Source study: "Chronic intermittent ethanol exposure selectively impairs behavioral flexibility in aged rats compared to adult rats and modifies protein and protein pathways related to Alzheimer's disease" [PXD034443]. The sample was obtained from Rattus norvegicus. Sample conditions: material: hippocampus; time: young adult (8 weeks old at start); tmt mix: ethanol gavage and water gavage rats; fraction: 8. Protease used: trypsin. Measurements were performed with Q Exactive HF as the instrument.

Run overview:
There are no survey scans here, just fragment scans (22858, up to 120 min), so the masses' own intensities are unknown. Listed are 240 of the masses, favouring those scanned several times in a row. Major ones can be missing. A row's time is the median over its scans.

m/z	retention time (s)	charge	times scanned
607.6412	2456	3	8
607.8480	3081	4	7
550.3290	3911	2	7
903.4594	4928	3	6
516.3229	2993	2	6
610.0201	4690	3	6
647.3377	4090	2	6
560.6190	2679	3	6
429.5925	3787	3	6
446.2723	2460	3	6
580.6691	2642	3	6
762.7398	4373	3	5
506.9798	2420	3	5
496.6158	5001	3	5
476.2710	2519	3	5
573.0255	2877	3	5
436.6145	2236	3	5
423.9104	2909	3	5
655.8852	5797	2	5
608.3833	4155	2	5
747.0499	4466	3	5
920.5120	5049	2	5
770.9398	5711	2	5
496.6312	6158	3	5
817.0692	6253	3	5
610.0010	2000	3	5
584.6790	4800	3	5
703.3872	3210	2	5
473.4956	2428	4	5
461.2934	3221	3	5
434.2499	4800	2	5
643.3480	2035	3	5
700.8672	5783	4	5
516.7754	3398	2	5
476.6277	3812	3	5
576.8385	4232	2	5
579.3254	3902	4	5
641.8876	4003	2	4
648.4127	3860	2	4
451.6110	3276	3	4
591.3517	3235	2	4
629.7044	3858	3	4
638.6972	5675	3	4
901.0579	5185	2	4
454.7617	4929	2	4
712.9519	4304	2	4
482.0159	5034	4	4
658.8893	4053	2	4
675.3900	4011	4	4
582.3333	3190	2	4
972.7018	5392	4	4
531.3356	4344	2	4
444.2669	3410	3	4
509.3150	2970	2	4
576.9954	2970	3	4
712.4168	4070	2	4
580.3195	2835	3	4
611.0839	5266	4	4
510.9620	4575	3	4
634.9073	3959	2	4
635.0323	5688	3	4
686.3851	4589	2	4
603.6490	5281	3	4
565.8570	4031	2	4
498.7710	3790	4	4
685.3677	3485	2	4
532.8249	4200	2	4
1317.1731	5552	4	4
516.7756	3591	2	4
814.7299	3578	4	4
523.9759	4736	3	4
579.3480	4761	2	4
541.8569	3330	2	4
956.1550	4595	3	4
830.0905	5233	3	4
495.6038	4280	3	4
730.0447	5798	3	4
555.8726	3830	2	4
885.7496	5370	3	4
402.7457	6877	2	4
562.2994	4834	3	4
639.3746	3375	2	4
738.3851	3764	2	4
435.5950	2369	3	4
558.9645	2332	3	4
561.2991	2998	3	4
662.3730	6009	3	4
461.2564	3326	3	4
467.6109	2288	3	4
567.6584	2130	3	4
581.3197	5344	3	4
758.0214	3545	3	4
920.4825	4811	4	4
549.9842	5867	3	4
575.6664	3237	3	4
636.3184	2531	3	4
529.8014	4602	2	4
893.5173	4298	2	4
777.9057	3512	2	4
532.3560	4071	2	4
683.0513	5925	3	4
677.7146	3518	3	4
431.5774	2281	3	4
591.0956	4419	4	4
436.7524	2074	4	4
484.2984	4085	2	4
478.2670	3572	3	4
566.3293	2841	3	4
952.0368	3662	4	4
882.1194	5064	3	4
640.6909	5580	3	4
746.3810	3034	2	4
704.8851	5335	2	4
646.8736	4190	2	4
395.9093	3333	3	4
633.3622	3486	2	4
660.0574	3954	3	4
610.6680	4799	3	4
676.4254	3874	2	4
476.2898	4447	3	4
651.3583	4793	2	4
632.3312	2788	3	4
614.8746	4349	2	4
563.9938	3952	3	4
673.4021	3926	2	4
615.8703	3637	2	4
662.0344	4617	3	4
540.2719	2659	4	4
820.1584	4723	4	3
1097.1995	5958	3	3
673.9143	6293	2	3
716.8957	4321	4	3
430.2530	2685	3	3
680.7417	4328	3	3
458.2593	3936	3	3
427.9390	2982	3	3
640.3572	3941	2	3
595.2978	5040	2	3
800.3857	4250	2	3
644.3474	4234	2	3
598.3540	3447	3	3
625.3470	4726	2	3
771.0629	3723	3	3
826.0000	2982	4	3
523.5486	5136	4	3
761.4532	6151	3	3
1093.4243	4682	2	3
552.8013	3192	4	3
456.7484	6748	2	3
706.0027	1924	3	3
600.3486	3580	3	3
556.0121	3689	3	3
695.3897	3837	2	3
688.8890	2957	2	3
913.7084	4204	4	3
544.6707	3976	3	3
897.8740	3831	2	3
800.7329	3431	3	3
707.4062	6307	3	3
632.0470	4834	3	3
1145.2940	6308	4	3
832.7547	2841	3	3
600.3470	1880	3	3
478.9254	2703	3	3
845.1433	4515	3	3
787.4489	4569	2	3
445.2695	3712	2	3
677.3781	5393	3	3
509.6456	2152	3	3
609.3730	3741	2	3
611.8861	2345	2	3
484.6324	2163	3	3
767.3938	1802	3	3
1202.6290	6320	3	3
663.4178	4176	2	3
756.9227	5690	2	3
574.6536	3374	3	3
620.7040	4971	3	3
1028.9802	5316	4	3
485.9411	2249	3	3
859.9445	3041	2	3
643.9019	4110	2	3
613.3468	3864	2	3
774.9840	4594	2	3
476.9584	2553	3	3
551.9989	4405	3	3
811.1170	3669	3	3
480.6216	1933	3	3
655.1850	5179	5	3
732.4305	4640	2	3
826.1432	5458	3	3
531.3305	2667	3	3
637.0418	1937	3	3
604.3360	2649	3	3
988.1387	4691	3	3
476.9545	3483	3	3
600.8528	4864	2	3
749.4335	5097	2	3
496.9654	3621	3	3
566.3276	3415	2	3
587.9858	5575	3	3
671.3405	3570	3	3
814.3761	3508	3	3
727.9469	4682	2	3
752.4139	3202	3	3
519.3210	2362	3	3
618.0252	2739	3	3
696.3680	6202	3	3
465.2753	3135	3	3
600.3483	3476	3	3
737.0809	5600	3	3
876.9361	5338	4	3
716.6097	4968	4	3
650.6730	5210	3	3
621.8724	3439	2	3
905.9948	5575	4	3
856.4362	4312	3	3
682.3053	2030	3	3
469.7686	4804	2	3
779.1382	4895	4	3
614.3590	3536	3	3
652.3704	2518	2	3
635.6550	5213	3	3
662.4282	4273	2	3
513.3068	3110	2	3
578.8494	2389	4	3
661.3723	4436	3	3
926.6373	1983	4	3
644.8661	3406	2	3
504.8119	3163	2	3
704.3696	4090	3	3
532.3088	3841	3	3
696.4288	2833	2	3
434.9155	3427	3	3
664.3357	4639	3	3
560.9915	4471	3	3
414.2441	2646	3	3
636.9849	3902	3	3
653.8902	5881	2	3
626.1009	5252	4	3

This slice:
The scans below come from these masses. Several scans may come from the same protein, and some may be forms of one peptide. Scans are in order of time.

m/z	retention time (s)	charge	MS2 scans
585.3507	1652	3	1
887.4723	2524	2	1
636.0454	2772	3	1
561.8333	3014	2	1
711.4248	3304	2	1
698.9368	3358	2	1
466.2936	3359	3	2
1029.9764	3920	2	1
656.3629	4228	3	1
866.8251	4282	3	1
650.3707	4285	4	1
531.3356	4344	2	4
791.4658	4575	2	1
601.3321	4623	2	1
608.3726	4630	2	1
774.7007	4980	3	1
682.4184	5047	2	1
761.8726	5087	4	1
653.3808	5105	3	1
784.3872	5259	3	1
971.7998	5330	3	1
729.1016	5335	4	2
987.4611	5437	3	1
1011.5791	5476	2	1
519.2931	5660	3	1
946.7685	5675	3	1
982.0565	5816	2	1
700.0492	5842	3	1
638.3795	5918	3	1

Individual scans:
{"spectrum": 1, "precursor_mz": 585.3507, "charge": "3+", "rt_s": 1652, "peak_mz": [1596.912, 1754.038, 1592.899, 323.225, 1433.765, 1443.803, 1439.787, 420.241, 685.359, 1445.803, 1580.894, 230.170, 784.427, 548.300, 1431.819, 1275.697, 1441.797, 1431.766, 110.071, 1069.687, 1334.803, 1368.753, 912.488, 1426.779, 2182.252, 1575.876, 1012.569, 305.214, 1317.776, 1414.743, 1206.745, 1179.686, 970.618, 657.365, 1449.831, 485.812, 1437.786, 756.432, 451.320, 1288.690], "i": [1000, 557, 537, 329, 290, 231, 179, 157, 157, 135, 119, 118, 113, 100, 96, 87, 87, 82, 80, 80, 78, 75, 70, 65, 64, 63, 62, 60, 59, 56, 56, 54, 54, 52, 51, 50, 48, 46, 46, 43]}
Peptide matches:
#1 (tmtpro)-ENHEK(tmtpro)GK(tmtpro) (confidence 0.40)
#2 other (confidence 0.60)
Matched peaks: 110.07 -> imm H | 305.21 -> intact tag | 451.32 -> y1 | 548.30 -> b2 | 657.37 -> a3 | 685.36 -> b3 | 1069.69 -> y4 | 1206.75 -> y5 | 1754.04 -> p

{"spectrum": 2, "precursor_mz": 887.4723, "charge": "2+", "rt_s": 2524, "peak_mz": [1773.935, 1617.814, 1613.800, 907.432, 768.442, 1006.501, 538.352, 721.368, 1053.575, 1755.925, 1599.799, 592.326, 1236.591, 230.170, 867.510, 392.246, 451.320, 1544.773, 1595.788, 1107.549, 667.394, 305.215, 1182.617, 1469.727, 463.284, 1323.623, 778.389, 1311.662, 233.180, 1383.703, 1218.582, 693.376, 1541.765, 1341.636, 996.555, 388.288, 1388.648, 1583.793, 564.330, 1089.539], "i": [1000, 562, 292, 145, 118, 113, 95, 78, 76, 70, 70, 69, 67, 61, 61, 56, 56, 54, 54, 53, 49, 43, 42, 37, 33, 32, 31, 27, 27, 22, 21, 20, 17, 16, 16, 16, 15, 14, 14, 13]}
Peptide matches:
#1 (tmtpro)-SAEEGEVTESK(tmtpro) (confidence 0.99)
Matched peaks: 305.22 -> intact tag | 392.25 -> b1 | 451.32 -> y1 | 463.28 -> b2 | 538.35 -> y2 | 564.33 -> a3 | 592.33 -> b3 | 667.39 -> y3 | 693.38 -> a4 | 721.37 -> b4 | 768.44 -> y4 | 778.39 -> b5 | 867.51 -> y5 | 907.43 -> b6 | 996.56 -> y6 | 1006.50 -> b7 | 1053.58 -> y7 | 1089.54 -> b8-H2O | 1107.55 -> b8 | 1182.62 -> y8 | 1218.58 -> b9-H2O | 1236.59 -> b9 | 1311.66 -> y9 | 1323.62 -> b10 | 1773.94 -> p

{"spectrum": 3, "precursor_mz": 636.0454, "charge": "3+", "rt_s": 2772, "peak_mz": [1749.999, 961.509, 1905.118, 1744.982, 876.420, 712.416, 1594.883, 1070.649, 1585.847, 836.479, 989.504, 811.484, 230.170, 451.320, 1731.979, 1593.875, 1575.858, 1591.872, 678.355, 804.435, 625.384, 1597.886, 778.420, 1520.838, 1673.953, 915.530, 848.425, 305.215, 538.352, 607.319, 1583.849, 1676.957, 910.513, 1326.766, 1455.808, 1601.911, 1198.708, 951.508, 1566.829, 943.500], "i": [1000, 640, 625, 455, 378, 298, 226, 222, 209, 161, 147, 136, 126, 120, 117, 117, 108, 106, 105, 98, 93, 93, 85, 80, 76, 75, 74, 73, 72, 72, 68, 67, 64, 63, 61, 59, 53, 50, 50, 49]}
Peptide matches:
#1 (tmtpro)-AK(tmtpro)FDGAQEK(tmtpro) (confidence 0.90)
Matched peaks: 305.22 -> intact tag | 451.32 -> y1 | 836.48 -> y5 | 951.51 -> y6 | 1070.65 -> b4 | 1198.71 -> b6 | 1326.77 -> b7 | 1455.81 -> b8

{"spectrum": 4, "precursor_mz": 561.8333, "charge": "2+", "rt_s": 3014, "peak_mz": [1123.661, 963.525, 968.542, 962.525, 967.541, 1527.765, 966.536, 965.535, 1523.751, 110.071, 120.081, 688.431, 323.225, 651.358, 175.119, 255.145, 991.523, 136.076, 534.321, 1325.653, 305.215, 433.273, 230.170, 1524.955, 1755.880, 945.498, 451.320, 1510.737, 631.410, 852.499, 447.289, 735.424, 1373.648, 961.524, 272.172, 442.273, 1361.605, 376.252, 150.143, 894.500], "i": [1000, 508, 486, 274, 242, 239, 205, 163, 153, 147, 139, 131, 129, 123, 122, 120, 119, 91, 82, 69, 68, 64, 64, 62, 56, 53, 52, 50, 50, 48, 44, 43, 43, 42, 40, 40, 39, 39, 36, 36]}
Peptide matches:
#1 (tmtpro)-AALAGYPR (confidence 0.90)
Matched peaks: 136.08 -> imm Y | 175.12 -> y1 | 255.15 -> y2-NH3 | 272.17 -> y2 | 305.22 -> intact tag | 376.25 -> b1 | 447.29 -> b2 | 631.41 -> b4 | 688.43 -> b5

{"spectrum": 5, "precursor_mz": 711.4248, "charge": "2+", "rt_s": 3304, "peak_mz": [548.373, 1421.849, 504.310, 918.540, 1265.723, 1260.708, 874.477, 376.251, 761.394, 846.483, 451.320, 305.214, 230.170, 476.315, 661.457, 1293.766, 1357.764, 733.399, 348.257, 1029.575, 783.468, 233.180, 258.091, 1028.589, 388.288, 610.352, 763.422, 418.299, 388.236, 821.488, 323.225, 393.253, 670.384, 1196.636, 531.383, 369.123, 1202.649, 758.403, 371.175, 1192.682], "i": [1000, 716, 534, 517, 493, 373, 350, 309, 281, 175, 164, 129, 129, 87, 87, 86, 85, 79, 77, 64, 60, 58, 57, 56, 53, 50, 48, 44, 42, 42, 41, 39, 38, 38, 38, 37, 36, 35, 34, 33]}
Peptide matches:
#1 (tmtpro)-AQPC(cam)IPK(tmtpro) (confidence 0.99)
Matched peaks: 258.09 -> internal PC(cam) | 305.21 -> intact tag | 348.26 -> a1 | 371.18 -> internal PC(cam)I | 376.25 -> b1 | 451.32 -> y1 | 476.32 -> a2 | 504.31 -> b2 | 548.37 -> y2 | 661.46 -> y3 | 733.40 -> a4 | 761.39 -> b4 | 821.49 -> y4 | 846.48 -> a5 | 874.48 -> b5 | 918.54 -> y5 | 1029.58 -> y6-NH3 | 1421.85 -> p

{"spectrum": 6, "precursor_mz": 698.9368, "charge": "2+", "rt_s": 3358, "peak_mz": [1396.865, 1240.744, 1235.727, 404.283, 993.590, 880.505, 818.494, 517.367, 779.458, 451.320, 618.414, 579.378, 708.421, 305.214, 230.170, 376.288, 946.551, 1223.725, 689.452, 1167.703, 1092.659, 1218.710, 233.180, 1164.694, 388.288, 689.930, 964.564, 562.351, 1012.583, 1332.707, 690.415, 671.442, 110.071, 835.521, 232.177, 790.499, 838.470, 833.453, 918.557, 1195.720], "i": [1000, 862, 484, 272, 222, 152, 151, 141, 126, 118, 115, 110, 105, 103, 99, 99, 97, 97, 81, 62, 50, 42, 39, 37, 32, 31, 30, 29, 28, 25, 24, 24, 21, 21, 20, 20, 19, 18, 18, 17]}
Peptide matches:
#1 (tmtpro)-VLTAEQK(tmtpro) (confidence 0.99)
Matched peaks: 305.21 -> intact tag | 376.29 -> a1 | 404.28 -> b1 | 451.32 -> y1 | 517.37 -> b2 | 562.35 -> y2-NH3 | 579.38 -> y2 | 618.41 -> b3 | 671.44 -> b4-H2O | 689.45 -> b4 | 689.93 -> p-H2O²⁺ | 690.42 -> y3-H2O | 708.42 -> y3 | 779.46 -> y4 | 790.50 -> a5 | 818.49 -> b5 | 880.51 -> y5 | 918.56 -> a6 | 946.55 -> b6 | 993.59 -> y6 | 1396.87 -> p

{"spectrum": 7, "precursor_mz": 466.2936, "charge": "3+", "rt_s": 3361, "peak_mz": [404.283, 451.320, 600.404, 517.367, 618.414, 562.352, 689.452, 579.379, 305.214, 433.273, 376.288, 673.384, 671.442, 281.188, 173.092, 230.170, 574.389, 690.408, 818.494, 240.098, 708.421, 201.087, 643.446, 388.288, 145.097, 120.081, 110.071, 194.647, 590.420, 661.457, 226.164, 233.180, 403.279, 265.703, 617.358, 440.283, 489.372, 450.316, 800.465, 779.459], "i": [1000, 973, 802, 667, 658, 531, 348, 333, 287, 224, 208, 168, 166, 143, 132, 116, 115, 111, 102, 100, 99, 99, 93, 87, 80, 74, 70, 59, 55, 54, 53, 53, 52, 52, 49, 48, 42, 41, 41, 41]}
Same neutral mass as scan 6, in a different charge state and at about the same time. Shared peaks include scan 6's b2, b3, b4, b5, y1, y2, y3 and y4.
Peptide matches:
#1 (tmtpro)-VLTAEQK(tmtpro) (confidence 0.99)
Matched peaks: 145.10 -> internal TA-CO | 173.09 -> internal TA | 201.09 -> internal AE | 226.16 -> y1²⁺ | 305.21 -> intact tag | 376.29 -> a1 | 404.28 -> b1 | 451.32 -> y1 | 489.37 -> a2 | 517.37 -> b2 | 562.35 -> y2-NH3 | 579.38 -> y2 | 590.42 -> a3 | 600.40 -> b3-H2O | 618.41 -> b3 | 661.46 -> a4 | 671.44 -> b4-H2O | 689.45 -> b4 | 690.41 -> y3-H2O | 708.42 -> y3 | 779.46 -> y4 | 818.49 -> b5

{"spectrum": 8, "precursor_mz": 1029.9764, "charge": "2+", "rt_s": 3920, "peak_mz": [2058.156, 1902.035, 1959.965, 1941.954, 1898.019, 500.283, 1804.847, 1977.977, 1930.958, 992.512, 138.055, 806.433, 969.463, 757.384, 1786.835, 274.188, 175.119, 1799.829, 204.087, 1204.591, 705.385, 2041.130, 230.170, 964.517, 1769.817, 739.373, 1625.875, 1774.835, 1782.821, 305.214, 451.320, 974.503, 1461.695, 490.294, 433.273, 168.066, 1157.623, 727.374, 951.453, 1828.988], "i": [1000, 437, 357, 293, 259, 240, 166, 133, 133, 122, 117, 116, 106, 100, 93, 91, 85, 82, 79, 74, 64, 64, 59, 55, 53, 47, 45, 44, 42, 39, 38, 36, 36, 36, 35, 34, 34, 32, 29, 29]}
Peptide matches:
#1 (tmtpro)-GQSQTWPDTSS(ph)PEVR (confidence 0.80)
#2 (tmtpro)-GQSQTWPDTS(ph)SPEVR (confidence 0.15)
Localization is not certain.
Matched peaks under the best match: 175.12 -> y1 | 274.19 -> y2 | 305.21 -> intact tag | 490.29 -> b2 | 500.28 -> y4 | 705.39 -> b4 | 757.38 -> y7-H3PO4 | 806.43 -> b5 | 964.52 -> a6 | 969.46 -> y9-H3PO4 | 974.50 -> b6-H2O | 992.51 -> b6 | 1204.59 -> b8 | 1461.70 -> b11-H3PO4

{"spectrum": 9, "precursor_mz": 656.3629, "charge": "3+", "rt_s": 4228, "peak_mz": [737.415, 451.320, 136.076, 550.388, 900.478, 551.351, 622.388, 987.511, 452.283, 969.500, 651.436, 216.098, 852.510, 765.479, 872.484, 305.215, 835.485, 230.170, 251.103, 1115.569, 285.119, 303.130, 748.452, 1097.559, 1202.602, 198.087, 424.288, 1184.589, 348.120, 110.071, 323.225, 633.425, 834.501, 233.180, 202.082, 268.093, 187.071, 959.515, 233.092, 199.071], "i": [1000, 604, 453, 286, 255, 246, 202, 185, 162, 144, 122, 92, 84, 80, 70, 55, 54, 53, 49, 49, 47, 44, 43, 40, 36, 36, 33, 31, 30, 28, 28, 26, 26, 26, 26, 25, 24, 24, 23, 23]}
Peptide matches:
#1 (tmtpro)-FVADYSQSNTVK(tmtpro) (confidence 0.99)
Matched peaks: 136.08 -> imm Y | 187.07 -> internal AD | 198.09 -> internal SQ-H2O | 202.08 -> internal SN | 216.10 -> internal SQ | 233.09 -> internal YS-H2O | 251.10 -> internal YS | 285.12 -> internal SQS-H2O | 303.13 -> internal SQS | 305.22 -> intact tag | 424.29 -> a1 | 451.32 -> y1 | 452.28 -> b1 | 550.39 -> y2 | 551.35 -> b2 | 622.39 -> b3 | 633.43 -> y3-H2O | 651.44 -> y3 | 737.42 -> b4 | 748.45 -> y4-NH3 | 765.48 -> y4 | 834.50 -> y5-H2O | 835.49 -> y5-NH3 | 852.51 -> y5 | 872.48 -> a5 | 900.48 -> b5 | 959.52 -> a6 | 969.50 -> b6-H2O | 987.51 -> b6 | 1097.56 -> b7-H2O | 1115.57 -> b7 | 1184.59 -> b8-H2O | 1202.60 -> b8

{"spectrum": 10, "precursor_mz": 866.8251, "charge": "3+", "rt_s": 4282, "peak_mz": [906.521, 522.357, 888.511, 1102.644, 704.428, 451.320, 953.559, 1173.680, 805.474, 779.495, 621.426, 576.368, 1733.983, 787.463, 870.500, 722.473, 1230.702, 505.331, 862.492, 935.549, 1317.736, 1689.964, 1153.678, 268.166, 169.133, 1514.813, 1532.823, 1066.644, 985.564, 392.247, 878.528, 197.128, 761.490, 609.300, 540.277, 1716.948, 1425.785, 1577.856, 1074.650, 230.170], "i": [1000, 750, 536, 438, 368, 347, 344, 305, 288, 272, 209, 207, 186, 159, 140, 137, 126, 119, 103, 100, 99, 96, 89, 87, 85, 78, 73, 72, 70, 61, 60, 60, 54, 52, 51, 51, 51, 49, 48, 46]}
Peptide matches:
#1 (tmtpro)-SIAQTTPVAGSQSLSSGTVAK(tmtpro) (confidence 0.99)
Matched peaks: 169.13 -> internal PV-CO | 197.13 -> internal PV | 268.17 -> internal PVA | 392.25 -> b1 | 451.32 -> y1 | 505.33 -> b2 | 522.36 -> y2 | 540.28 -> internal PVAGSQ | 576.37 -> b3 | 621.43 -> y3 | 704.43 -> b4 | 722.47 -> y4 | 761.49 -> y5-H2O | 779.50 -> y5 | 787.46 -> b5-H2O | 805.47 -> b5 | 878.53 -> a6 | 888.51 -> b6-H2O | 906.52 -> b6 | 935.55 -> y7-H2O | 953.56 -> y7 | 985.56 -> b7-H2O | 1066.64 -> y8 | 1074.65 -> a8 | 1102.64 -> b8 | 1153.68 -> y9 | 1173.68 -> b9 | 1230.70 -> b10 | 1317.74 -> b11 | 1425.79 -> y12 | 1514.81 -> b13-H2O | 1532.82 -> b13

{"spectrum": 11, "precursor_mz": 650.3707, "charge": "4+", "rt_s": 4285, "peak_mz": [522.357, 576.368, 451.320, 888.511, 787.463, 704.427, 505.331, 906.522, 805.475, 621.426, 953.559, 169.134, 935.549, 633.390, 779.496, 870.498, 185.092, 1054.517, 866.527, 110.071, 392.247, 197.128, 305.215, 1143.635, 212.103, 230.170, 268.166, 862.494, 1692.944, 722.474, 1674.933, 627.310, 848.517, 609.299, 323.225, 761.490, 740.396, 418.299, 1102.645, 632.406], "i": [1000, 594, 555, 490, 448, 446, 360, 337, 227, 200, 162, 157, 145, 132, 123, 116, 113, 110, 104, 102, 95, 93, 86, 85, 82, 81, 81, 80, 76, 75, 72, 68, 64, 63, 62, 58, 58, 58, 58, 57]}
Same neutral mass as scan 10, in a different charge state and at about the same time. Shared peaks include scan 10's b6, b8, y1, y2, y3, y4, y5 and y7.
Peptide matches:
#1 (tmtpro)-SIAQTTPVAGSQSLSSGTVAK(tmtpro) (confidence 0.99)
Matched peaks: 169.13 -> internal PV-CO | 197.13 -> internal PV | 268.17 -> internal PVA | 305.22 -> intact tag | 392.25 -> b1 | 451.32 -> y1 | 505.33 -> b2 | 522.36 -> y2 | 576.37 -> b3 | 621.43 -> y3 | 704.43 -> b4 | 722.47 -> y4 | 740.40 -> y13-NH3²⁺ | 761.49 -> y5-H2O | 779.50 -> y5 | 787.46 -> b5-H2O | 805.48 -> b5 | 848.52 -> y6-H2O | 866.53 -> y6 | 888.51 -> b6-H2O | 906.52 -> b6 | 935.55 -> y7-H2O | 953.56 -> y7 | 1102.65 -> b8 | 1674.93 -> y15-H2O | 1692.94 -> y15

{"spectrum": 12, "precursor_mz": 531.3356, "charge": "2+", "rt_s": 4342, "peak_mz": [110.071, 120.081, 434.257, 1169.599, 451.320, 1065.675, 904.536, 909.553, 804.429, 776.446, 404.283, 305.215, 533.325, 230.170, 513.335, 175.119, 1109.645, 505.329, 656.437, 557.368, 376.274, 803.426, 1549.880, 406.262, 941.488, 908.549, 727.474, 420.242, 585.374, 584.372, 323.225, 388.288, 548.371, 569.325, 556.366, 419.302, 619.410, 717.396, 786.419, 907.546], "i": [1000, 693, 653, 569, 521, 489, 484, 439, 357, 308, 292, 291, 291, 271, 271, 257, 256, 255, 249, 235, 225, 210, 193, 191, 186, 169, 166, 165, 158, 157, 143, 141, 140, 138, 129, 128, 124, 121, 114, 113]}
Peptide matches: none found

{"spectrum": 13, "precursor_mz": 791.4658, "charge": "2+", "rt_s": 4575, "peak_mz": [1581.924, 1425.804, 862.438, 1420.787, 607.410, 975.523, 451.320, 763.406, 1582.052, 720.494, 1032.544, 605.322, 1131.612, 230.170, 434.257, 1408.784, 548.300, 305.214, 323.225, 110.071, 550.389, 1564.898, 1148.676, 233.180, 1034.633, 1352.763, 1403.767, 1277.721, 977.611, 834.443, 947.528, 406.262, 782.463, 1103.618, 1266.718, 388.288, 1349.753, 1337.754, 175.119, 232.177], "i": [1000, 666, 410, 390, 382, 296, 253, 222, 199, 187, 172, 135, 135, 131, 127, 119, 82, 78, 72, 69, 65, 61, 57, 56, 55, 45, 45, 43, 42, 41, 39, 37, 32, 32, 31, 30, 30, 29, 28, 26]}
Peptide matches:
#1 (tmtpro)-ENGWAIGVK(tmtpro) (confidence 0.99)
Matched peaks: 305.21 -> intact tag | 406.26 -> a1 | 434.26 -> b1 | 451.32 -> y1 | 548.30 -> b2 | 550.39 -> y2 | 605.32 -> b3 | 607.41 -> y3 | 720.49 -> y4 | 782.46 -> p-H2O²⁺ | 834.44 -> a5 | 862.44 -> b5 | 947.53 -> a6 | 975.52 -> b6 | 977.61 -> y6 | 1032.54 -> b7 | 1034.63 -> y7 | 1103.62 -> a8 | 1131.61 -> b8 | 1148.68 -> y8 | 1581.92 -> p

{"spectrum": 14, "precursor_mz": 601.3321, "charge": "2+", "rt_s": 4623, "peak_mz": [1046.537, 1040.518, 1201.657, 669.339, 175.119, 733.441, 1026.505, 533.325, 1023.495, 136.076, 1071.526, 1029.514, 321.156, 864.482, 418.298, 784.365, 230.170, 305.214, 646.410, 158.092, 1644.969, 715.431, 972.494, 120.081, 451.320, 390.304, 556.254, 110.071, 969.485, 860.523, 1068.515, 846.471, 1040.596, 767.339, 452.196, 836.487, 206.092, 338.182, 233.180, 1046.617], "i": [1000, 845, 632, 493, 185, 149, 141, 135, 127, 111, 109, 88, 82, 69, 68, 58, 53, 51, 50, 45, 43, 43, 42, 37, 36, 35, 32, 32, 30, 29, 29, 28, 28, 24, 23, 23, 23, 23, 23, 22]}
Peptide matches:
#1 (tmtpro)-IDLSMYR (confidence 0.99)
Matched peaks: 136.08 -> imm Y | 158.09 -> y1-NH3 | 175.12 -> y1 | 305.21 -> intact tag | 321.16 -> y2-NH3 | 338.18 -> y2 | 390.30 -> a1 | 418.30 -> b1 | 452.20 -> y3-NH3 | 533.33 -> b2 | 556.25 -> y4 | 646.41 -> b3 | 669.34 -> y5 | 715.43 -> b4-H2O | 733.44 -> b4 | 767.34 -> y6-NH3 | 784.37 -> y6 | 836.49 -> a5 | 846.47 -> b5-H2O | 864.48 -> b5 | 1201.66 -> p

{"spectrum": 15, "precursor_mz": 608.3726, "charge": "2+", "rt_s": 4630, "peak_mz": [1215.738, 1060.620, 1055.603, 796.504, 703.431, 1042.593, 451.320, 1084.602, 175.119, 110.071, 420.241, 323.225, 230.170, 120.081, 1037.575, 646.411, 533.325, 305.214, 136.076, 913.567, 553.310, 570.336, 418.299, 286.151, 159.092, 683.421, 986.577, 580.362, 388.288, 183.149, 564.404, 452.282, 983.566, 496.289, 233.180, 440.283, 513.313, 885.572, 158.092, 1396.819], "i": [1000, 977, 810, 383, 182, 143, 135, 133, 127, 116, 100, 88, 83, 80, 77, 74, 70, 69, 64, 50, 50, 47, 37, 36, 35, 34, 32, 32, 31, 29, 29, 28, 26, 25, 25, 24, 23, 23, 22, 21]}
Peptide matches:
#1 (tmtpro)-DLLGPLQR (confidence 0.99)
Matched peaks: 158.09 -> y1-NH3 | 175.12 -> y1 | 286.15 -> y2-NH3 | 305.21 -> intact tag | 420.24 -> b1 | 496.29 -> y4-NH3 | 513.31 -> y4 | 533.33 -> b2 | 553.31 -> y5-NH3 | 570.34 -> y5 | 646.41 -> b3 | 683.42 -> y6 | 703.43 -> b4 | 796.50 -> y7 | 885.57 -> a6 | 913.57 -> b6 | 1215.74 -> p

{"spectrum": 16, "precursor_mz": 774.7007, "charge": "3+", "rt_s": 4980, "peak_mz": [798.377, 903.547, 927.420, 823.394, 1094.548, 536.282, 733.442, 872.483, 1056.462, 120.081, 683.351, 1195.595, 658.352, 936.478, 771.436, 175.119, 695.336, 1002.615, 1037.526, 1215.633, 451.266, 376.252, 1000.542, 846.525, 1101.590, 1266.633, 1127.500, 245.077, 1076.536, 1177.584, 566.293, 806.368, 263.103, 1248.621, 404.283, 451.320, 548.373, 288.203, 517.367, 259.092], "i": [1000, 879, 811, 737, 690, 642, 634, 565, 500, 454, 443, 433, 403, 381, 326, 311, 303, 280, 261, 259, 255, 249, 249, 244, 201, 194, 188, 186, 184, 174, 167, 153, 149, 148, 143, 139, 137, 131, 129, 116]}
Peptide matches:
#1 (tmtpro)-AC(cam)FDEEATGTIQEDYLR (confidence 0.99)
Matched peaks: 120.08 -> imm F | 175.12 -> y1 | 245.08 -> internal DE | 259.09 -> internal EE | 263.10 -> internal FD | 288.20 -> y2 | 376.25 -> b1 | 451.27 -> y3 | 536.28 -> b2 | 566.29 -> y4 | 683.35 -> b3 | 695.34 -> y5 | 798.38 -> b4 | 806.37 -> y6-NH3 | 823.39 -> y6 | 927.42 -> b5 | 936.48 -> y7 | 1037.53 -> y8 | 1056.46 -> b6 | 1076.54 -> y9-H2O | 1094.55 -> y9 | 1127.50 -> b7 | 1177.58 -> y10-H2O | 1195.60 -> y10 | 1248.62 -> y11-H2O | 1266.63 -> y11

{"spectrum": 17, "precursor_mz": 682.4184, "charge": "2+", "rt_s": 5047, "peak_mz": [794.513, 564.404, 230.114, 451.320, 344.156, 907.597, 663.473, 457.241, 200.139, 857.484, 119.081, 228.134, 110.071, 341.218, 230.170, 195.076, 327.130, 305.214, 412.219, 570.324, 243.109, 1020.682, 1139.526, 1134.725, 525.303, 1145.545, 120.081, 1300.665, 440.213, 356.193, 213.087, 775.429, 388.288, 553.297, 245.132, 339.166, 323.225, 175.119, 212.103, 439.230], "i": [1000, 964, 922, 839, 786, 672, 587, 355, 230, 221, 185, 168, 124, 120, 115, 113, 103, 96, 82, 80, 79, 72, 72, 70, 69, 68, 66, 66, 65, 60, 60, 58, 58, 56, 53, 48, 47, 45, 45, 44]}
Peptide matches:
#1 TQNIIMVLK(tmtpro) (confidence 0.99)
Matched peaks: 200.14 -> internal NI-CO | 212.10 -> b2-H2O | 213.09 -> b2-NH3 | 228.13 -> internal NI | 230.11 -> b2 | 243.11 -> internal QN | 245.13 -> internal IM | 305.21 -> intact tag | 327.13 -> b3-NH3 | 341.22 -> internal NII | 344.16 -> b3 | 356.19 -> internal QNI | 439.23 -> b4-H2O | 440.21 -> b4-NH3 | 451.32 -> y1 | 457.24 -> b4 | 553.30 -> b5-NH3 | 564.40 -> y2 | 570.32 -> b5 | 663.47 -> y3 | 794.51 -> y4 | 907.60 -> y5 | 1020.68 -> y6 | 1134.73 -> y7

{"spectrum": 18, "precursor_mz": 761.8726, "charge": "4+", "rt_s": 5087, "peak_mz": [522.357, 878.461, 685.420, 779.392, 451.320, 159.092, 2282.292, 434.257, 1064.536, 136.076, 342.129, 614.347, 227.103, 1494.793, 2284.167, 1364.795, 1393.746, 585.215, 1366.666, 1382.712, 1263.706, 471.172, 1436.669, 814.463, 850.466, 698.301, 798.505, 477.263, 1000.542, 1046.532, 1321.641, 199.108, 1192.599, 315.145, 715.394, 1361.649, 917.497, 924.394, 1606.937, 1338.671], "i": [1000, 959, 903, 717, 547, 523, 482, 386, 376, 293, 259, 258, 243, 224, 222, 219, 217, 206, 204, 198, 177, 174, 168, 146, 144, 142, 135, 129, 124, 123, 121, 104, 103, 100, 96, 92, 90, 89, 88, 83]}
Peptide matches:
#1 (tmtpro)-EPTM(ox)VWQEDPEPEDENLYAK(tmtpro) (confidence 0.99)
Matched peaks: 136.08 -> imm Y | 159.09 -> imm W | 199.11 -> internal PT | 227.10 -> internal PE | 315.15 -> internal WQ | 342.13 -> internal EDP | 434.26 -> b1 | 451.32 -> y1 | 471.17 -> internal EDPE | 522.36 -> y2 | 585.22 -> internal PEDEN | 614.35 -> b3-H2O | 685.42 -> y3 | 698.30 -> internal PEDENL | 715.39 -> b4-CH4SO | 779.39 -> b4 | 798.51 -> y4 | 814.46 -> b5-CH4SO | 850.47 -> a5 | 878.46 -> b5 | 1000.54 -> b6-CH4SO | 1046.53 -> b6-H2O | 1064.54 -> b6 | 1192.60 -> b7 | 1321.64 -> b8 | 1382.71 -> y9 | 1436.67 -> b9

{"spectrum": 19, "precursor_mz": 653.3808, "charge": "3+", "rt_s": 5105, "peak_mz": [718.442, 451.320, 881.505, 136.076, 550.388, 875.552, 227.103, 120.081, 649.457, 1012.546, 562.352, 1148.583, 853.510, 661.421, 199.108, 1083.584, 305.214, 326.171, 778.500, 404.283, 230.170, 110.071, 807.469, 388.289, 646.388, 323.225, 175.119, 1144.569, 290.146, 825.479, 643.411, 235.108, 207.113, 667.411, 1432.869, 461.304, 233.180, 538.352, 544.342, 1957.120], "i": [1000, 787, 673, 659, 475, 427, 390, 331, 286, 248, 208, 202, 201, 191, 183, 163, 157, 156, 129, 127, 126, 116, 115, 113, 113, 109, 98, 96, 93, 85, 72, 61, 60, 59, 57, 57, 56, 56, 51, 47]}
Peptide matches:
#1 (tmtpro)-VGTVGYMAPEVVK(tmtpro) (confidence 0.99)
Matched peaks: 136.08 -> imm Y | 199.11 -> internal PE-CO | 227.10 -> internal PE | 305.21 -> intact tag | 326.17 -> internal PEV | 404.28 -> b1 | 451.32 -> y1 | 461.30 -> b2 | 544.34 -> b3-H2O | 550.39 -> y2 | 562.35 -> b3 | 643.41 -> b4-H2O | 649.46 -> y3 | 661.42 -> b4 | 718.44 -> b5 | 778.50 -> y4 | 853.51 -> a6 | 875.55 -> y5 | 881.51 -> b6 | 1012.55 -> b7 | 1083.58 -> b8

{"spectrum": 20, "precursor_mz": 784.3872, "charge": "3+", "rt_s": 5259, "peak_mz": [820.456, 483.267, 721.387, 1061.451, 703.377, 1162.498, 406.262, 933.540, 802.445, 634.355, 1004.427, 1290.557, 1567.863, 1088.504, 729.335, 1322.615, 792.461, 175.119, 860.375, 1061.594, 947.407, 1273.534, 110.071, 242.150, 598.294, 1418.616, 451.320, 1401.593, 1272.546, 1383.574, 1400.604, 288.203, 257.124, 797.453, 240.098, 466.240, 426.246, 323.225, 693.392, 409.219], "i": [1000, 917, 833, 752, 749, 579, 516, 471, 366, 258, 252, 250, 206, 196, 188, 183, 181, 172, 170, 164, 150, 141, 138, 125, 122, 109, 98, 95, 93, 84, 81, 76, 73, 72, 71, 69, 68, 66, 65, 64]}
Peptide matches:
#1 (tmtpro)-TPMSVLQQTGGSMMDGPGPR (confidence 0.99)
Matched peaks: 175.12 -> y1 | 242.15 -> internal LQ | 257.12 -> internal QQ | 406.26 -> b1 | 409.22 -> y4-NH3 | 426.25 -> y4 | 466.24 -> y5-NH3 | 483.27 -> y5 | 598.29 -> y6 | 634.36 -> b3 | 693.39 -> a4 | 703.38 -> b4-H2O | 721.39 -> b4 | 729.34 -> y7 | 792.46 -> a5 | 802.45 -> b5-H2O | 820.46 -> b5 | 860.38 -> y8 | 933.54 -> b6 | 947.41 -> y9 | 1004.43 -> y10 | 1061.45 -> y11 | 1061.59 -> b7 | 1162.50 -> y12 | 1272.55 -> y13-H2O | 1273.53 -> y13-NH3 | 1290.56 -> y13 | 1400.60 -> y14-H2O | 1401.59 -> y14-NH3 | 1418.62 -> y14

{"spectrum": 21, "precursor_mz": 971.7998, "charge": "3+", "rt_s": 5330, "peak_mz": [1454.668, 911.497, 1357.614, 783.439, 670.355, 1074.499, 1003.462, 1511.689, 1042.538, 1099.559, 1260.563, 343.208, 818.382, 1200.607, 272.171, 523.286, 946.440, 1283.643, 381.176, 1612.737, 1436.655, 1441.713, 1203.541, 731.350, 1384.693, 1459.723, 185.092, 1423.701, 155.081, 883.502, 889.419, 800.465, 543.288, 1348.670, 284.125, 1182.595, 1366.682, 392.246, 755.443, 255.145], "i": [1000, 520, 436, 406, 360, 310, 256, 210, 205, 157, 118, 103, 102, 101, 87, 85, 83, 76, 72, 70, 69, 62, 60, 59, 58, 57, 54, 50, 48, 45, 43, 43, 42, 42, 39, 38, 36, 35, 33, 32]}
Peptide matches:
#1 (tmtpro)-SMFLQMGTTTGPPGEAGGASGMAEAPR (confidence 0.99)
Matched peaks: 155.08 -> internal GP | 255.15 -> y2-NH3 | 272.17 -> y2 | 284.13 -> internal PGE | 343.21 -> y3 | 381.18 -> internal PPGE | 392.25 -> b1 | 523.29 -> b2 | 543.29 -> y5 | 670.36 -> b3 | 731.35 -> y7 | 755.44 -> a4 | 783.44 -> b4 | 818.38 -> y8 | 883.50 -> a5 | 889.42 -> y9 | 911.50 -> b5 | 946.44 -> y10 | 1003.46 -> y11 | 1042.54 -> b6 | 1074.50 -> y12 | 1099.56 -> b7 | 1182.60 -> b8-H2O | 1200.61 -> b8 | 1203.54 -> y13 | 1260.56 -> y14 | 1283.64 -> b9-H2O | 1357.61 -> y15 | 1384.69 -> b10-H2O | 1436.66 -> y16-H2O | 1441.71 -> b11-H2O | 1454.67 -> y16 | 1459.72 -> b11 | 1511.69 -> y17 | 1612.74 -> y18

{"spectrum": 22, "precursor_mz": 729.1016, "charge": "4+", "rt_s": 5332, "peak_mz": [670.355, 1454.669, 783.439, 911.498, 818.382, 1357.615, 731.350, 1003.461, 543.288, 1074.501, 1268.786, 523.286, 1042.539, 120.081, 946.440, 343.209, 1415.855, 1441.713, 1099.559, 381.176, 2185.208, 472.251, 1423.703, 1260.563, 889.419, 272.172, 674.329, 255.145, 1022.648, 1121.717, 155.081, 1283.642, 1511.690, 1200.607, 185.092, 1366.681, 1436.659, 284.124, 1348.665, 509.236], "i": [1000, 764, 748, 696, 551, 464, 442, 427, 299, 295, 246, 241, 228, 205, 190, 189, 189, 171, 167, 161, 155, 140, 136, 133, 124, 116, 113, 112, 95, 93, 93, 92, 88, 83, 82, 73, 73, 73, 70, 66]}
The same neutral mass as scan 21, at another charge and at about the same time. Recurring here: that scan's y9, y10, y11, y12, y14, y15, y16 and y17.
Peptide matches:
#1 (tmtpro)-SMFLQMGTTTGPPGEAGGASGMAEAPR (confidence 0.99)
Matched peaks: 120.08 -> imm F | 155.08 -> internal GP | 255.15 -> y2-NH3 | 272.17 -> y2 | 284.12 -> internal PGE | 343.21 -> y3 | 381.18 -> internal PPGE | 472.25 -> y4 | 509.24 -> internal PPGEAG | 523.29 -> b2 | 543.29 -> y5 | 670.36 -> b3 | 674.33 -> y6 | 731.35 -> y7 | 783.44 -> b4 | 818.38 -> y8 | 889.42 -> y9 | 911.50 -> b5 | 946.44 -> y10 | 1003.46 -> y11 | 1042.54 -> b6 | 1074.50 -> y12 | 1099.56 -> b7 | 1200.61 -> b8 | 1260.56 -> y14 | 1283.64 -> b9-H2O | 1357.62 -> y15 | 1436.66 -> y16-H2O | 1441.71 -> b11-H2O | 1454.67 -> y16 | 1511.69 -> y17

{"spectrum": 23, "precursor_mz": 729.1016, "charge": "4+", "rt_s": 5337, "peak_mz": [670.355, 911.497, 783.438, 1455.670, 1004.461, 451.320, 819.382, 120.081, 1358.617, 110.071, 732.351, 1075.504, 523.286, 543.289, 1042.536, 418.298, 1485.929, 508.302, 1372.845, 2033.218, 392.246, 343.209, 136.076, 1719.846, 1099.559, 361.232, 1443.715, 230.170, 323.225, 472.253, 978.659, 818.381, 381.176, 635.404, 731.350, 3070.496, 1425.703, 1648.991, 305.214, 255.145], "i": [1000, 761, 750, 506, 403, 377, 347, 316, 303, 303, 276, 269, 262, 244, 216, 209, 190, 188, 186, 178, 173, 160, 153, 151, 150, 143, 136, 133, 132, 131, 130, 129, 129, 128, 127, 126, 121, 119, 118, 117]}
The same precursor as scan 22 and at about the same time. The peaks in common include scan 22's b5, b6, b7, y3, y4, y5, y7 and y8.
Peptide matches:
#1 (tmtpro)-SMFLQMGTTTGPPGEAGGASGMAEAPR (confidence 0.90)
Matched peaks: 120.08 -> imm F | 255.15 -> y2-NH3 | 305.21 -> intact tag | 343.21 -> y3 | 381.18 -> internal PPGE | 392.25 -> b1 | 472.25 -> y4 | 523.29 -> b2 | 543.29 -> y5 | 670.36 -> b3 | 731.35 -> y7 | 783.44 -> b4 | 818.38 -> y8 | 911.50 -> b5 | 1042.54 -> b6 | 1099.56 -> b7

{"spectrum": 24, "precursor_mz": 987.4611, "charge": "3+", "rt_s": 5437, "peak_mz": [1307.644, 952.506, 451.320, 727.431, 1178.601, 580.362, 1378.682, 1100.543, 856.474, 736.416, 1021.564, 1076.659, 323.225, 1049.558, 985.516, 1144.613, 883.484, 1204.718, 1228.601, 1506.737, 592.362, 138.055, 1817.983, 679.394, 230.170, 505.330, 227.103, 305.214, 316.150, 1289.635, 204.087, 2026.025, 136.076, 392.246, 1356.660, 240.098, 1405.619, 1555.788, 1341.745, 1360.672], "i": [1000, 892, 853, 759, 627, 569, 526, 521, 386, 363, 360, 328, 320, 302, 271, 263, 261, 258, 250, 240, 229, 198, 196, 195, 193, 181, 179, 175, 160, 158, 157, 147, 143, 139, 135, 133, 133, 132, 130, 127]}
Peptide matches:
#1 (tmtpro)-SLSSGFS(ph)PEEAQQQDEEFEK(tmtpro) (confidence 0.98)
Matched peaks: 227.10 -> internal PE | 305.21 -> intact tag | 392.25 -> b1 | 451.32 -> y1 | 505.33 -> b2 | 580.36 -> y2 | 592.36 -> b3 | 679.39 -> b4 | 727.43 -> y3 | 736.42 -> b5 | 856.47 -> y4 | 883.48 -> b6 | 952.51 -> b7-H3PO4 | 985.52 -> y5 | 1049.56 -> b8-H3PO4 | 1100.54 -> y6 | 1178.60 -> b9-H3PO4 | 1228.60 -> y7 | 1307.64 -> b10-H3PO4 | 1356.66 -> y8 | 1378.68 -> b11-H3PO4 | 1405.62 -> b10 | 1506.74 -> b12-H3PO4

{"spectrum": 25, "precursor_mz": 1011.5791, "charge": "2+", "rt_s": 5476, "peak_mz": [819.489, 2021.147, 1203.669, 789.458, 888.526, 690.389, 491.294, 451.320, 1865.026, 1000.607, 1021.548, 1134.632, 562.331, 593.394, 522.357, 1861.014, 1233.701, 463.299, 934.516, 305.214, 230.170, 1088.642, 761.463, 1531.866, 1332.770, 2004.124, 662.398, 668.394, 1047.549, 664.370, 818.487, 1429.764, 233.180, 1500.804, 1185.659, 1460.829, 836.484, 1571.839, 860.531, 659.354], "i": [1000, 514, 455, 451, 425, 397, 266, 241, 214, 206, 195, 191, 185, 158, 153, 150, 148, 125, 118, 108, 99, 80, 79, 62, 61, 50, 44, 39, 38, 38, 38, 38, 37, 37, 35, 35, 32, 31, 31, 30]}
Peptide matches:
#1 (tmtpro)-WAQVVLSDPEAAK(tmtpro) (confidence 0.99)
Matched peaks: 305.21 -> intact tag | 451.32 -> y1 | 463.30 -> a1 | 491.29 -> b1 | 522.36 -> y2 | 562.33 -> b2 | 593.39 -> y3 | 662.40 -> a3 | 690.39 -> b3 | 761.46 -> a4 | 789.46 -> b4 | 819.49 -> y5 | 860.53 -> a5 | 888.53 -> b5 | 934.52 -> y6 | 1021.55 -> y7 | 1088.64 -> b7 | 1134.63 -> y8 | 1185.66 -> b8-H2O | 1203.67 -> b8 | 1233.70 -> y9 | 1332.77 -> y10 | 1429.76 -> b10 | 1460.83 -> y11 | 1500.80 -> b11 | 1531.87 -> y12 | 1571.84 -> b12

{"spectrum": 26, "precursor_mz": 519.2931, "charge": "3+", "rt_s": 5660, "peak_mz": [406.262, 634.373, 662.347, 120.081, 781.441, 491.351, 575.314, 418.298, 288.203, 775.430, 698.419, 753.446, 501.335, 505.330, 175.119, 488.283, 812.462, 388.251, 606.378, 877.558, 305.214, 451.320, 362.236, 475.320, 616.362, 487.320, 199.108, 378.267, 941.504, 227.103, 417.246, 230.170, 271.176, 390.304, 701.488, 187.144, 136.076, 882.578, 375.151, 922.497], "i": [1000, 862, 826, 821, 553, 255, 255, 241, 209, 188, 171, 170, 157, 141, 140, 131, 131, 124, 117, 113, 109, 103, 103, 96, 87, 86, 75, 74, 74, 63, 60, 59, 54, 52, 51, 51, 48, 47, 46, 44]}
Peptide matches:
#1 (tmtpro)-LSEFLSSAEIR (confidence 0.99)
Matched peaks: 120.08 -> imm F | 175.12 -> y1 | 271.18 -> y2-NH3 | 288.20 -> y2 | 305.21 -> intact tag | 375.15 -> internal SSAE | 390.30 -> a1 | 417.25 -> y3 | 418.30 -> b1 | 487.32 -> b2-H2O | 488.28 -> y4 | 505.33 -> b2 | 575.31 -> y5 | 606.38 -> a3 | 616.36 -> b3-H2O | 634.37 -> b3 | 662.35 -> y6 | 753.45 -> a4 | 775.43 -> y7 | 781.44 -> b4 | 922.50 -> y8

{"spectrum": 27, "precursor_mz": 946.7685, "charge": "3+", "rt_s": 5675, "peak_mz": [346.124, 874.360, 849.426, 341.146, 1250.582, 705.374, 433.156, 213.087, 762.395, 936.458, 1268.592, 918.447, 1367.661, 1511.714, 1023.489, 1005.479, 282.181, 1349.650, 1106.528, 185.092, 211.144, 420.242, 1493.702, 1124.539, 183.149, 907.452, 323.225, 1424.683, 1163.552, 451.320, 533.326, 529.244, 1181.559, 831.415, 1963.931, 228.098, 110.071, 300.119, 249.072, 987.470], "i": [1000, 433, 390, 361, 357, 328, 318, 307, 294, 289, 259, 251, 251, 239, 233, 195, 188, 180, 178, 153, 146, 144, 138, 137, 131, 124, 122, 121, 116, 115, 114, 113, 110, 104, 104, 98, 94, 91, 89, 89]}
Peptide matches:
#1 (tmtpro)-DLGDGSSSTGSVGSPDQLPLAC(cam)SPDD (confidence 0.99)
Matched peaks: 183.15 -> internal LP-CO | 185.09 -> internal SP | 211.14 -> internal LP | 213.09 -> internal PD | 249.07 -> y2 | 282.18 -> internal PLA | 300.12 -> internal SPD | 341.15 -> internal PDQ | 346.12 -> y3 | 420.24 -> b1 | 433.16 -> y4 | 529.24 -> internal PLAC(cam)S | 533.33 -> b2 | 705.37 -> b4 | 762.40 -> b5 | 831.42 -> b6-H2O | 849.43 -> b6 | 874.36 -> y8 | 918.45 -> b7-H2O | 936.46 -> b7 | 1005.48 -> b8-H2O | 1023.49 -> b8 | 1106.53 -> b9-H2O | 1124.54 -> b9 | 1163.55 -> b10-H2O | 1181.56 -> b10 | 1250.58 -> b11-H2O | 1268.59 -> b11 | 1349.65 -> b12-H2O | 1367.66 -> b12 | 1424.68 -> b13 | 1493.70 -> b14-H2O | 1511.71 -> b14

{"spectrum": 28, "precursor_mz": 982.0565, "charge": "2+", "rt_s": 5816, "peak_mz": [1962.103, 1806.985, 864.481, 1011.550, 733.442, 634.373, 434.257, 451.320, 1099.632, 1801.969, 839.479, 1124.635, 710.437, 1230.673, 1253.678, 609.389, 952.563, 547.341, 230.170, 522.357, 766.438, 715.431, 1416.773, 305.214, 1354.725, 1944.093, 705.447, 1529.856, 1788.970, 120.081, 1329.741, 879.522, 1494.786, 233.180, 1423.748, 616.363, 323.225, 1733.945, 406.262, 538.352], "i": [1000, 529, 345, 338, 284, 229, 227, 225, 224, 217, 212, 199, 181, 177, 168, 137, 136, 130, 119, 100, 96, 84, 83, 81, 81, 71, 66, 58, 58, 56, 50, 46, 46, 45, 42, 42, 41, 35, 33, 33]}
Peptide matches:
#1 (tmtpro)-ELSVMFIETSAK(tmtpro) (confidence 0.99)
Matched peaks: 120.08 -> imm F | 305.21 -> intact tag | 406.26 -> a1 | 434.26 -> b1 | 451.32 -> y1 | 522.36 -> y2 | 547.34 -> b2 | 609.39 -> y3 | 616.36 -> b3-H2O | 634.37 -> b3 | 705.45 -> a4 | 710.44 -> y4 | 715.43 -> b4-H2O | 733.44 -> b4 | 839.48 -> y5 | 864.48 -> b5 | 952.56 -> y6 | 1011.55 -> b6 | 1099.63 -> y7 | 1124.64 -> b7 | 1230.67 -> y8 | 1253.68 -> b8 | 1329.74 -> y9 | 1354.73 -> b9 | 1416.77 -> y10 | 1423.75 -> b10-H2O | 1494.79 -> b11-H2O | 1529.86 -> y11

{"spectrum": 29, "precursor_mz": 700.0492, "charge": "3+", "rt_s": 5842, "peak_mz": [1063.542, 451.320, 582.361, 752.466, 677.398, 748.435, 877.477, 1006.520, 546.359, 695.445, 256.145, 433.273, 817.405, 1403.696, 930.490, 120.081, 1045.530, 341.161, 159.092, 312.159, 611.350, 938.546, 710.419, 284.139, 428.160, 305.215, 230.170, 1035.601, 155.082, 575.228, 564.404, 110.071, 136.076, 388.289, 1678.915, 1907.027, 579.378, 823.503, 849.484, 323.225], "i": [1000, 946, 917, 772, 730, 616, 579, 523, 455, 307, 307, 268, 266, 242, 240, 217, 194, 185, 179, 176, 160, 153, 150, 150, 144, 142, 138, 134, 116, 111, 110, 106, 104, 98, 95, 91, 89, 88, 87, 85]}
Peptide matches:
#1 (tmtpro)-QLMAEEGPWGLMK(tmtpro) (confidence 0.99)
Matched peaks: 155.08 -> internal GP | 159.09 -> imm W | 256.15 -> internal PW-CO | 284.14 -> internal PW | 305.22 -> intact tag | 341.16 -> internal GPW | 433.27 -> b1 | 451.32 -> y1 | 546.36 -> b2 | 582.36 -> y2 | 677.40 -> b3 | 695.45 -> y3 | 748.44 -> b4 | 752.47 -> y4 | 849.48 -> a5 | 877.48 -> b5 | 938.55 -> y5 | 1006.52 -> b6 | 1035.60 -> y6 | 1045.53 -> b7-H2O | 1063.54 -> b7 | 1403.70 -> b10

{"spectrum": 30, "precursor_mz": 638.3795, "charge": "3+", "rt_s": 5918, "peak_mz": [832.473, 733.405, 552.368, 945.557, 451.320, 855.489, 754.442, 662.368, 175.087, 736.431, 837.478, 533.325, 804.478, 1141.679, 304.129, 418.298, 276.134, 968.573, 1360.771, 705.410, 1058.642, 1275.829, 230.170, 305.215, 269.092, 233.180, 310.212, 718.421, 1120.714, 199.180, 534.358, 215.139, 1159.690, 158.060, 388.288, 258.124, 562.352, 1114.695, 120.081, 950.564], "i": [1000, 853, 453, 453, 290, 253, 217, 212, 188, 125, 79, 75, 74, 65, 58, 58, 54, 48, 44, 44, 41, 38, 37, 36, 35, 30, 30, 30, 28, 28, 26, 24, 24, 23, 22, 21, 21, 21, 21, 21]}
Peptide matches: unidentified

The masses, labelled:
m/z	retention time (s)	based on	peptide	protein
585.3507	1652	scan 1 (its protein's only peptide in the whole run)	(tmtpro)-ENHEK(tmtpro)GK(tmtpro) (only a guess)	Urb1, if the peptide is right (rests on one peptide)
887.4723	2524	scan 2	(tmtpro)-SAEEGEVTESK(tmtpro)	Tnks1bp1
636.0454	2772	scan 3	(tmtpro)-AK(tmtpro)FDGAQEK(tmtpro)	Unc13a
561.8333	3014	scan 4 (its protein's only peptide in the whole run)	(tmtpro)-AALAGYPR	Pafah1b3 (rests on one peptide)
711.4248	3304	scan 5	(tmtpro)-AQPC(cam)IPK(tmtpro)	Gba1
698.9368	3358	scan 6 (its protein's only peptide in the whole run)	(tmtpro)-VLTAEQK(tmtpro)	Uck1 (rests on one peptide)
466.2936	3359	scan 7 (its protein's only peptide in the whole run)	(tmtpro)-VLTAEQK(tmtpro)	Uck1 (rests on one peptide)
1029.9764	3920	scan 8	(tmtpro)-GQSQTWPDTSS(ph)PEVR (site uncertain)	Srrm2
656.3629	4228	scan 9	(tmtpro)-FVADYSQSNTVK(tmtpro)	Slc25a44
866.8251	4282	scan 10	(tmtpro)-SIAQTTPVAGSQSLSSGTVAK(tmtpro)	Srrm2
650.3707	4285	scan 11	(tmtpro)-SIAQTTPVAGSQSLSSGTVAK(tmtpro)	Srrm2
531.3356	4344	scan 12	not assigned	-
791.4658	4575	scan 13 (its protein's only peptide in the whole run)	(tmtpro)-ENGWAIGVK(tmtpro)	Thnsl1 (rests on one peptide)
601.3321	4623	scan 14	(tmtpro)-IDLSMYR	Unc13a
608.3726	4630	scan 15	(tmtpro)-DLLGPLQR	Abcc8
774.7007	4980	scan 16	(tmtpro)-AC(cam)FDEEATGTIQEDYLR	Myl12b
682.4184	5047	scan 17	TQNIIMVLK(tmtpro)	Unc13a
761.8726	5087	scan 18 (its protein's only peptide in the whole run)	(tmtpro)-EPTM(ox)VWQEDPEPEDENLYAK(tmtpro)	Ndufb11 (rests on one peptide)
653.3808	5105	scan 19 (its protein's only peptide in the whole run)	(tmtpro)-VGTVGYMAPEVVK(tmtpro)	Grk6 (rests on one peptide)
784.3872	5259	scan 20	(tmtpro)-TPMSVLQQTGGSMMDGPGPR	Srrm2
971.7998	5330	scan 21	(tmtpro)-SMFLQMGTTTGPPGEAGGASGMAEAPR	Ppp1r9b
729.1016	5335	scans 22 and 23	(tmtpro)-SMFLQMGTTTGPPGEAGGASGMAEAPR	Ppp1r9b
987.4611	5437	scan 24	(tmtpro)-SLSSGFS(ph)PEEAQQQDEEFEK(tmtpro)	Tnks1bp1
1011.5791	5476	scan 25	(tmtpro)-WAQVVLSDPEAAK(tmtpro)	Gba1
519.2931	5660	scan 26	(tmtpro)-LSEFLSSAEIR	Abcc8
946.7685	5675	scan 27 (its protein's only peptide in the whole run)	(tmtpro)-DLGDGSSSTGSVGSPDQLPLAC(cam)SPDD	Ccdc85b (rests on one peptide)
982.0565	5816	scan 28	(tmtpro)-ELSVMFIETSAK(tmtpro)	Rab6b
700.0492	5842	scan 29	(tmtpro)-QLMAEEGPWGLMK(tmtpro)	Slc25a44
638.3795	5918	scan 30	not assigned	-

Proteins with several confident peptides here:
- Scans 2 and 24: 2 peptides of Tankyrase 1 binding protein 1 (Tnks1bp1, D3ZF26). These scans cover residues 968-987 and 1642-1652 of its 1705 residues.
- Scans 3, 14 and 17: 3 peptides of Protein unc-13 homolog A (Unc13a, Q62768). These scans cover residues 11-19, 633-641 and 959-965 of its 1735 residues.
- Scans 5 and 25: 2 peptides of Glucosylceramidase (Gba1, B2RYC9). These scans cover residues 20-26 and 309-321 of its 515 residues.
- Scans 8, 10, 11 and 20: 3 peptides of Serine/arginine repetitive matrix 2 (Srrm2, A0A8I6A2Y2). These scans cover residues 1030-1044, 2100-2119 and 2419-2439 of its 2707 residues.
- Scans 9 and 29: 2 peptides of Solute carrier family 25 member 44 (Slc25a44, A6J675). These scans cover residues 123-134 and 287-299 of its 337 residues.
- Scans 15 and 26: 2 peptides of ATP-binding cassette sub-family C member 8 (Abcc8, Q09429). These scans cover residues 610-620 and 658-665 of its 1582 residues.